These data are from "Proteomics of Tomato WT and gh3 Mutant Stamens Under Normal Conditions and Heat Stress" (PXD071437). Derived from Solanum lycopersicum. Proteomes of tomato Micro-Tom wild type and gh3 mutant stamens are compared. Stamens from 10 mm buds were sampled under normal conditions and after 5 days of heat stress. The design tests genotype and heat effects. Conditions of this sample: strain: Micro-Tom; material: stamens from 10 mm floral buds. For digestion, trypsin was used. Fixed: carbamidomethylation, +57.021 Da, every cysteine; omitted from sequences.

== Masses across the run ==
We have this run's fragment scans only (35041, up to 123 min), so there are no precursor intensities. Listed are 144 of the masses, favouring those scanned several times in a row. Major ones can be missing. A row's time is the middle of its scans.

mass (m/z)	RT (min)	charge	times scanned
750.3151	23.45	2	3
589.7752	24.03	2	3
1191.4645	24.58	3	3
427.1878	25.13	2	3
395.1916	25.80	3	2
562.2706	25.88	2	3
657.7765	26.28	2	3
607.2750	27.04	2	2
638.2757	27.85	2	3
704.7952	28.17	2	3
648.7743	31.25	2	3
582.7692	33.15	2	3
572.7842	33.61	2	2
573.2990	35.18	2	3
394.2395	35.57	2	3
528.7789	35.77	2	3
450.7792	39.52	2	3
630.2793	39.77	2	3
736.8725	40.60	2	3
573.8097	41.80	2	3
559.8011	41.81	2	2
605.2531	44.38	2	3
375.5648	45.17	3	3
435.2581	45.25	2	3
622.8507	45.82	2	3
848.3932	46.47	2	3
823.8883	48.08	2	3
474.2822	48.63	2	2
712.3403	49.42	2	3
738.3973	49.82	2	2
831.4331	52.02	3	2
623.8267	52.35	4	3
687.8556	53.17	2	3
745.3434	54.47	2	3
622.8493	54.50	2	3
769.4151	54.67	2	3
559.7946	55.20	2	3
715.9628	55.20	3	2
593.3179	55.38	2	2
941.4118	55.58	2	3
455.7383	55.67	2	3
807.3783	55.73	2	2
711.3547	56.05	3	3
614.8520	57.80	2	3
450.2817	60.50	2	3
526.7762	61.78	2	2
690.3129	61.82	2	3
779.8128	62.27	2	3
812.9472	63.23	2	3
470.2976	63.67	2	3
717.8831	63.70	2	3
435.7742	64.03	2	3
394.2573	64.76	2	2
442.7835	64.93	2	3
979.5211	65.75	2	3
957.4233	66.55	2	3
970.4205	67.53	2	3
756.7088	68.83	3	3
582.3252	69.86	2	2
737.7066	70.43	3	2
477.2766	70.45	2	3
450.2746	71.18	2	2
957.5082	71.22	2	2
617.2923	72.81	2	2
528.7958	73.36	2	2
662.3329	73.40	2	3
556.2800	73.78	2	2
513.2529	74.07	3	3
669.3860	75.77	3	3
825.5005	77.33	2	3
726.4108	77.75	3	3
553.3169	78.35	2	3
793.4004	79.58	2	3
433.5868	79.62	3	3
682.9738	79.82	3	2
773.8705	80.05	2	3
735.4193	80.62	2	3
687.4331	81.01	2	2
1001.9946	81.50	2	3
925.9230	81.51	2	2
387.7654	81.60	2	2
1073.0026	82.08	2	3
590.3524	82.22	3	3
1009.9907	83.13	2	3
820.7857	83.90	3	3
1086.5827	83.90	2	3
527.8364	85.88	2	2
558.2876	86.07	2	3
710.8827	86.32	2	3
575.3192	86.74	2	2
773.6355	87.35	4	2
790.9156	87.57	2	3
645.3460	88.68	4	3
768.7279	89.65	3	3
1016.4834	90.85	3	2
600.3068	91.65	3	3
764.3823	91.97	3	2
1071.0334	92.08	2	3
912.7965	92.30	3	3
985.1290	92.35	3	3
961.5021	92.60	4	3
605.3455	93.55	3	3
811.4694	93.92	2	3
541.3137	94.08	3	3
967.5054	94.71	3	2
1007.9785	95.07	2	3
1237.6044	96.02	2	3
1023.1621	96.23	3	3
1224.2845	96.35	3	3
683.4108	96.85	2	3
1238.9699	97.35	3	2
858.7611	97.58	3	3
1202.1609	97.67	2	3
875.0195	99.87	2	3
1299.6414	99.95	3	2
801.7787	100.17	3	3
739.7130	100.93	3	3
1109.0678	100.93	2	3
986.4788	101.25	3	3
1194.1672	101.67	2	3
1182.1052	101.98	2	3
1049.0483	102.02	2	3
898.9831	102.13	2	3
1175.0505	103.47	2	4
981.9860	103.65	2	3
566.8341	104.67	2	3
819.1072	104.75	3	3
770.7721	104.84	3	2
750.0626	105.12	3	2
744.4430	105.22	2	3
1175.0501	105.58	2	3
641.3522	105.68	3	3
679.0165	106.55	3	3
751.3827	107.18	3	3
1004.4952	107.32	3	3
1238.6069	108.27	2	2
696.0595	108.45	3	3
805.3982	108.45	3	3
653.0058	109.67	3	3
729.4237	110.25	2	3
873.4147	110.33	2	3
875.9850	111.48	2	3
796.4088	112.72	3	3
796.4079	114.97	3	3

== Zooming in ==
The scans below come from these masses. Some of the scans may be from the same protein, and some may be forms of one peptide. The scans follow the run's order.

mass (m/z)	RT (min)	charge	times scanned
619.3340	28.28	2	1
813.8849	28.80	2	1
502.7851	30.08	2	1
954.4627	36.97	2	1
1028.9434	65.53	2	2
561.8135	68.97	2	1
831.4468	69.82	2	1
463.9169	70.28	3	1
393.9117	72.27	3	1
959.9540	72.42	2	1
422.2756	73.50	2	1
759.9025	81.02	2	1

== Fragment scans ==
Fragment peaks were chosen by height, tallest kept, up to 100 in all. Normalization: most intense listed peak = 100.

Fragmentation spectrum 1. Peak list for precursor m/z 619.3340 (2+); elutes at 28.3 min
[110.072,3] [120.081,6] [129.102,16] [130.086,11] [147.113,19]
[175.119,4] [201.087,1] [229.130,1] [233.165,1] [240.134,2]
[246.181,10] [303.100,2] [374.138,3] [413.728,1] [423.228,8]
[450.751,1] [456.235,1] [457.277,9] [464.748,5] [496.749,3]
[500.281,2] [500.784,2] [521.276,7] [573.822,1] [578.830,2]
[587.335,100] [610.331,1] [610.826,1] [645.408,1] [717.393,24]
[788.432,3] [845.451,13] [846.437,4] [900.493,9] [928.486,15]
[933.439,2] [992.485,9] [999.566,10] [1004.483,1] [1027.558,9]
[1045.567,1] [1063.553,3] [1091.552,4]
What it could be: none found

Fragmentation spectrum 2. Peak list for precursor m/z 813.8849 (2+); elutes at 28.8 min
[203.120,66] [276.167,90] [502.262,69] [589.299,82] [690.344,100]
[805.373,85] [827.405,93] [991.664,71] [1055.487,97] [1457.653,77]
What it could be:
  VMNNLNNHTSPETR, probable, 90%
Source protein: Succinate dehydrogenase assembly factor 2, mitochondrial (LOC101244854, A0A3Q7FS88)
Peak annotations: y6 690.344 | y9 1055.487 | y7 827.405 | y2 276.167 | parent-NH3^2 805.373 | y5 589.299 | y4 502.262 | a2 203.120

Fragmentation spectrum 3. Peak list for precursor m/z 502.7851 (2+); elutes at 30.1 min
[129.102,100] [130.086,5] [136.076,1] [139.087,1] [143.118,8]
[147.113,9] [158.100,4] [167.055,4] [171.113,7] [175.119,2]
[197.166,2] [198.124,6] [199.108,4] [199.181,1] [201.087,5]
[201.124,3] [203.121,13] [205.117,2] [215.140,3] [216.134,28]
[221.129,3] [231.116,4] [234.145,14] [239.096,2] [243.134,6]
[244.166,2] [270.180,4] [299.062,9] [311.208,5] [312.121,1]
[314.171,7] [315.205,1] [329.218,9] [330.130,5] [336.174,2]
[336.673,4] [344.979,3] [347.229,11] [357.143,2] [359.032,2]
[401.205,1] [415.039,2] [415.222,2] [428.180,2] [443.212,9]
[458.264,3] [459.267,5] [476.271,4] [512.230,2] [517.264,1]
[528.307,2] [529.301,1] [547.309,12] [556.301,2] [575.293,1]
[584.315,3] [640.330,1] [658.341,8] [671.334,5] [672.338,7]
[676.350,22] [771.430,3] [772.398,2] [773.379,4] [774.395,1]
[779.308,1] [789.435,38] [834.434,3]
What it could be:
  SKIEAELSK, secure, 99%
Source protein: 14-3-3 protein (tft4, A0A3Q7EZ16)
Peak annotations: y1-H2O 129.102 | y7 789.435 | b2 216.134 | y6 676.350 | y2 234.145 | y5 547.309 | y3 347.229 | b3 329.218 | int. IEAE 443.212 | y1 147.113 | b6 658.341 | int. IEA 314.171 | int. IE 243.134 | b2-H2O 198.124 | int. EAE 330.130 | y1-NH3 130.086 | int. EA 201.087 | b3-H2O 311.208 | y8^2 459.267 | y4 476.271 | b2-NH3 199.108 | b7 771.430 | int. LS 201.124 | b4 458.264 | int. IE-CO 215.140 | int. EAE-H2O 312.121 | int. AELS 401.205 | b5 529.301 | b6-H2O 640.330

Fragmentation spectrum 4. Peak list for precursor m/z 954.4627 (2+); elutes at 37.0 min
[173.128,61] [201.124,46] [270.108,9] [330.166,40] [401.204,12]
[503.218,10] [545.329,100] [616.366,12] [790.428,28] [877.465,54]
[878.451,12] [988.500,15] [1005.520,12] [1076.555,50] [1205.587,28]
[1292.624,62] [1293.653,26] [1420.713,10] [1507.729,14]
What it could be:
  SIEASQSEAQSSSAPSTLK, secure, 99%
Source protein: AAA+ ATPase domain-containing protein (A0A3Q7GVY6)
Peak annotations: y5 545.329 | y13 1292.624 | a2 173.128 | y9 877.465 | y11 1076.555 | b2 201.124 | b3 330.166 | y8 790.428 | y12 1205.587 | y10-NH3 988.500 | y15 1507.729 | b4 401.204 | y6 616.366 | y10 1005.520 | y14 1420.713

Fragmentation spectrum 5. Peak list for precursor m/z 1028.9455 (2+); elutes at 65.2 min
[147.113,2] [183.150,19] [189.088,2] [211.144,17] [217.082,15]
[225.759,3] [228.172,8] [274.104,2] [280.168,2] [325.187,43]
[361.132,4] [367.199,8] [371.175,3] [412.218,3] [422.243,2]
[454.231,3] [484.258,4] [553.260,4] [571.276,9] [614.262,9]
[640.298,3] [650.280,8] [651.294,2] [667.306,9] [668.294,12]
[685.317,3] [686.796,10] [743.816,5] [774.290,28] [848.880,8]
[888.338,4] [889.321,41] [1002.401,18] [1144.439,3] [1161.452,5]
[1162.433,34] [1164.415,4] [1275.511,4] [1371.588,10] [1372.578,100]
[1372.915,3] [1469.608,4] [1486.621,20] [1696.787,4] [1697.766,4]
What it could be: not identified

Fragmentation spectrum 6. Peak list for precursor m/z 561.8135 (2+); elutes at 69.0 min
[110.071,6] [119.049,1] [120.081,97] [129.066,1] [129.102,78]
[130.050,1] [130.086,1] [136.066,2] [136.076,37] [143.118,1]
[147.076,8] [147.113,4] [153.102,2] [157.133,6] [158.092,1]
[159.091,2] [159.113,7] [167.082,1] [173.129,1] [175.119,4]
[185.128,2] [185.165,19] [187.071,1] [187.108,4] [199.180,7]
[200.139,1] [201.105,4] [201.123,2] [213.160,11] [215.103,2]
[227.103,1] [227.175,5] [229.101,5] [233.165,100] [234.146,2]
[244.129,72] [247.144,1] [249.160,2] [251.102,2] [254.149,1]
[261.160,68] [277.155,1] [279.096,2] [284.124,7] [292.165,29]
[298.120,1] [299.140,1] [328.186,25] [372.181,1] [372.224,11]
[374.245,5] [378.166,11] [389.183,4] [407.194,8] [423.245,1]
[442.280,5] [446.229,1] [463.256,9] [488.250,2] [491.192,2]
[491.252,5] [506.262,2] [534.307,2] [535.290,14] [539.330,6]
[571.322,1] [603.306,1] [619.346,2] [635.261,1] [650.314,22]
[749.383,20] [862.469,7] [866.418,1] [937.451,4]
What it could be:
  FLIVDYKPQ, secure, 99%
Source protein: Stress-response A/B barrel domain-containing protein (LOC101266335, A0A3Q7GPD2)
Peak annotations: a2 233.165 | F immonium 120.081 | y2 244.129 | b2 261.160 | Y immonium 136.076 | int. YK 292.165 | int. IVD 328.186 | y5 650.314 | y6 749.383 | int. IV-CO 185.165 | y4 535.290 | y3 372.224 | int. IV 213.160 | int. VDY 378.166 | y1 147.076 | int. DYK 407.194 | y7 862.469 | int. LI-CO 199.180 | b3 374.245 | int. IVDY 491.252 | int. LI 227.175 | int. VD-CO 187.108 | int. VDYK 506.262 | int. VD 215.103 | int. DY-CO 251.102 | int. DY 279.096 | y2-NH3 227.103 | y1-H2O 129.066 | y1-NH3 130.050

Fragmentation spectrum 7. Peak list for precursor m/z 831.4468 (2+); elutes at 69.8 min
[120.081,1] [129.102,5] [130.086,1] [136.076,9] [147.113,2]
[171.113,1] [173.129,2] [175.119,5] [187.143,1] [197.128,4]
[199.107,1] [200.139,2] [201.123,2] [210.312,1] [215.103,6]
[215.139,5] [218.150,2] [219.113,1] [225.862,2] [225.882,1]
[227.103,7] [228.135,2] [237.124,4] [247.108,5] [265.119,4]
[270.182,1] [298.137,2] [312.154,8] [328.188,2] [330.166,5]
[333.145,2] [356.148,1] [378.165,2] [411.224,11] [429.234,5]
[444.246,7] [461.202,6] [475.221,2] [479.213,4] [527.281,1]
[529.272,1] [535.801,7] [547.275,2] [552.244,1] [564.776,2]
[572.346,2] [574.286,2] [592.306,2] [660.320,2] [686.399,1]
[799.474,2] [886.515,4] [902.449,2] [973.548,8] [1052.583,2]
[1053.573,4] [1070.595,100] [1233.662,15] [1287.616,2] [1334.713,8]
What it could be:
  VDITYPSSLNGQLVR, secure, 99%
Source protein: AAA+ ATPase domain-containing protein (A0A3Q7GVY6)
Peak annotations: y10 1070.595 | y11 1233.662 | b4-H2O 411.224 | Y immonium 136.076 | int. DIT-H2O 312.154 | y9 973.548 | y12 1334.713 | y10^2 535.801 | b2 215.103 | b4 429.234 | int. TY-H2O 247.108 | y1 175.119 | int. DIT 330.166 | int. IT 215.139 | int. TY-CO 237.124 | y10-NH3 1053.573 | int. TY 265.119 | int. IT-H2O 197.128 | y8 886.515 | int. SL 201.123 | int. LN-CO 200.139 | y7 799.474 | b5-H2O 574.286 | b3 328.188 | int. LN 228.135 | b5 592.306 | y10-H2O 1052.583 | int. SL-CO 173.129 | y5 572.346 | y6 686.399 | y10-NH3^2 527.281 | int. IT-CO 187.143

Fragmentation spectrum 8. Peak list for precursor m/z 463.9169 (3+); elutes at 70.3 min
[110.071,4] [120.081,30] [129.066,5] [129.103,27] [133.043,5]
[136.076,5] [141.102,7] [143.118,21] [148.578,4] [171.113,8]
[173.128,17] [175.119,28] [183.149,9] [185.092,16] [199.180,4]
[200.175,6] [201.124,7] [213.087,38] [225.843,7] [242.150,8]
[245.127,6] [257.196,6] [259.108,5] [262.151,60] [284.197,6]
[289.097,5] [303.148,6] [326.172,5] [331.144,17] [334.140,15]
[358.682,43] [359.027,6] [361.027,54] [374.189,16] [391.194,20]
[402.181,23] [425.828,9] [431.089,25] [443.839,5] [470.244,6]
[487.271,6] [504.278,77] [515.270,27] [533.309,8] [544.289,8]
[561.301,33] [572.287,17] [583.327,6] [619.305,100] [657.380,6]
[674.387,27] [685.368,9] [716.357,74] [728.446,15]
What it could be:
  KVEFGLPDLESR, secure, 99%
Source protein: AAA+ ATPase domain-containing protein (A0A3Q7GVY6)
Peak annotations: y5 619.305 | b4 504.278 | y6 716.357 | y2 262.151 | y6^2 358.682 | int. PD 213.087 | b5 561.301 | F immonium 120.081 | y1 175.119 | b6 674.387 | int. GL-CO 143.118 | y3 391.194 | int. PD-CO 185.092 | int. EFG 334.140 | int. GL 171.113 | a5 533.309 | a2 200.175 | y2-NH3 245.127 | int. LPD 326.172

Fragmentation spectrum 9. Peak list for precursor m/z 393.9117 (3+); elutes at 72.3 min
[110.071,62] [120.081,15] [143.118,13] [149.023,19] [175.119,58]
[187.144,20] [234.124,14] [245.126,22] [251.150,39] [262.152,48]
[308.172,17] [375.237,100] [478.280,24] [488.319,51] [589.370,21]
What it could be:
  IHGLGLTLLSR, secure, 99%
Source protein: AAA+ ATPase domain-containing protein (A0A3Q7GVY6)
Peak annotations: y3 375.237 | H immonium 110.071 | y1 175.119 | y4 488.319 | y2 262.152 | b2 251.150 | b5 478.280 | y2-NH3 245.126 | y5 589.370 | b3 308.172

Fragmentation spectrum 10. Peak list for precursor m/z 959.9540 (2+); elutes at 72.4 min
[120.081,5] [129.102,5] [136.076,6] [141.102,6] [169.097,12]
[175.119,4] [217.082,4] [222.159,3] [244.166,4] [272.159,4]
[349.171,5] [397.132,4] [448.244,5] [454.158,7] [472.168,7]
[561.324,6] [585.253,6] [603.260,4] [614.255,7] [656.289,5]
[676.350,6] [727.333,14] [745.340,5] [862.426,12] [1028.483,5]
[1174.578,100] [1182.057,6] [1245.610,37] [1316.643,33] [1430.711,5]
What it could be:
  ESDTGLAAPSQWDLVSDK, secure, 99%
Source protein: AAA+ ATPase domain-containing protein (A0A3Q7GVY6)
Peak annotations: y10 1174.578 | y11 1245.610 | y12 1316.643 | b8-H2O 727.333 | int. AP 169.097 | y7 862.426 | int. PSQWD 614.255 | b5-H2O 472.168 | y6 676.350 | b6-H2O 585.253 | y5 561.324 | int. AP-CO 141.102 | y1-H2O 129.102 | b7-H2O 656.289 | y4 448.244 | b8 745.340 | y3 349.171 | b6 603.260 | int. TGL 272.159 | b2 217.082

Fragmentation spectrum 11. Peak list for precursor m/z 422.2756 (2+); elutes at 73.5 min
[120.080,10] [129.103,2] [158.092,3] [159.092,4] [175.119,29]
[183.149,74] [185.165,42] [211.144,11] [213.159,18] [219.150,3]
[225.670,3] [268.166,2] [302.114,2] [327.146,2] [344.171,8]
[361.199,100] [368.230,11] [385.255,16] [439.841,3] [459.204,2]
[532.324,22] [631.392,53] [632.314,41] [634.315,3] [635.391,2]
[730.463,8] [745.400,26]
What it could be:
  LVVFPIR, secure, 99%
Source protein: AAA+ ATPase domain-containing protein (A0A3Q7GVY6)
Peak annotations: int. PI-CO 183.149 | y5 631.392 | a2 185.165 | y1 175.119 | y4 532.324 | b2 213.159 | y3 385.255 | y3-NH3 368.230 | int. PI 211.144 | F immonium 120.080 | y6 730.463 | y1-NH3 158.092

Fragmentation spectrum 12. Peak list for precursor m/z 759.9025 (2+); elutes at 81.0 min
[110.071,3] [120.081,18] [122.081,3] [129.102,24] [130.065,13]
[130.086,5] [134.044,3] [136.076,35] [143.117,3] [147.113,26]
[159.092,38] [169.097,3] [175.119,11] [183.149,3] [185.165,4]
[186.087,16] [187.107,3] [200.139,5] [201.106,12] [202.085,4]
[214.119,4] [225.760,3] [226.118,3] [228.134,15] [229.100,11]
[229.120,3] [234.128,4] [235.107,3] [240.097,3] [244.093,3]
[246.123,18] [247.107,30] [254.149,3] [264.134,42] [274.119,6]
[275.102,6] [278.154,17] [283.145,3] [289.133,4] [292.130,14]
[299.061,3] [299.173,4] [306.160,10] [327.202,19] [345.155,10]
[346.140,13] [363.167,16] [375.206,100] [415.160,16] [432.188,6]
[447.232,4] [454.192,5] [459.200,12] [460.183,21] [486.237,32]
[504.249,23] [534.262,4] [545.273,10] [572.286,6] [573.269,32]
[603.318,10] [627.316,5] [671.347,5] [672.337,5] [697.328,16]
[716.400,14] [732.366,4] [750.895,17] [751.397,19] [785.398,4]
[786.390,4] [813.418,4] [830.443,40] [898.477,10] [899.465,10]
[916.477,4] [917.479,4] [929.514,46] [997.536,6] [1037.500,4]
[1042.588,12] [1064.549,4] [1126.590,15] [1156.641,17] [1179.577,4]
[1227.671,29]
What it could be:
  QYANLVNLVEPMK, secure, 99%
Source protein: Stress-response A/B barrel domain-containing protein (LOC101266335, A0A3Q7GPD2)
Peak annotations: y3 375.206 | y8 929.514 | a2 264.134 | y7 830.443 | Y immonium 136.076 | b5-NH3 573.269 | y4-H2O 486.237 | y11 1227.671 | y1 147.113 | y1-H2O 129.102 | y4 504.249 | b4-NH3 460.183 | int. NLV 327.202 | parent-NH3^2 751.397 | y10 1156.641 | y2 278.154 | parent-H2O^2 750.895 | b3 363.167 | int. AN 186.087 | b10-H2O 1126.590 | int. NL 228.134 | y6 716.400 | b2 292.130 | b3-NH3 346.140 | y9 1042.588 | int. PM-CO 201.106 | b4-H2O 459.200 | int. PM 229.100 | b3-H2O 345.155 | y5 603.318 | b8-NH3 899.465 | b8-H2O 898.477 | b5-H2O 572.286 | b2-NH3 275.102 | b2-H2O 274.119 | int. NL-CO 200.139 | b6-H2O 671.347 | y1-NH3 130.086 | b6-NH3 672.337 | y7-NH3 813.418 | b7-H2O 785.398 | int. ANL 299.173 | int. VN 214.119 | int. VE 229.120 | int. YA 235.107

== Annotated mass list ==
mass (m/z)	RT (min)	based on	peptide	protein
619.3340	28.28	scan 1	no label	-
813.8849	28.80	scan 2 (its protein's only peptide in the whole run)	VMNNLNNHTSPETR	Succinate dehydrogenase assembly factor 2, mitochondrial (A0A3Q7FS88) (rests on one peptide)
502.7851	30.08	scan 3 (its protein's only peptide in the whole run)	SKIEAELSK	tft4 (rests on one peptide)
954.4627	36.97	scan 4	SIEASQSEAQSSSAPSTLK	AAA+ ATPase domain-containing protein (A0A3Q7GVY6)
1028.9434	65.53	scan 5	no label	-
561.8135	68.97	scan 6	FLIVDYKPQ	Stress-response A/B barrel domain-containing protein (A0A3Q7GPD2)
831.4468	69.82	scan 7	VDITYPSSLNGQLVR	AAA+ ATPase domain-containing protein (A0A3Q7GVY6)
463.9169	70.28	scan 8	KVEFGLPDLESR	AAA+ ATPase domain-containing protein (A0A3Q7GVY6)
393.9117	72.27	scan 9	IHGLGLTLLSR	AAA+ ATPase domain-containing protein (A0A3Q7GVY6)
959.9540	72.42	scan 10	ESDTGLAAPSQWDLVSDK	AAA+ ATPase domain-containing protein (A0A3Q7GVY6)
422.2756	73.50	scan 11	LVVFPIR	AAA+ ATPase domain-containing protein (A0A3Q7GVY6)
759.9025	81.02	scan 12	QYANLVNLVEPMK	Stress-response A/B barrel domain-containing protein (A0A3Q7GPD2)

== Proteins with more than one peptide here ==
- Scans 4, 7, 8, 9, 10 and 11: 6 peptides of AAA+ ATPase domain-containing protein (A0A3Q7GVY6). These scans cover residues 5-11, 20-38, 78-88, 106-120, 435-452 and 725-736 of its 818 residues.
- Scans 6 and 12: 2 peptides of Stress-response A/B barrel domain-containing protein (LOC101266335, A0A3Q7GPD2). These scans cover residues 32-44 and 98-106 of its 106 residues.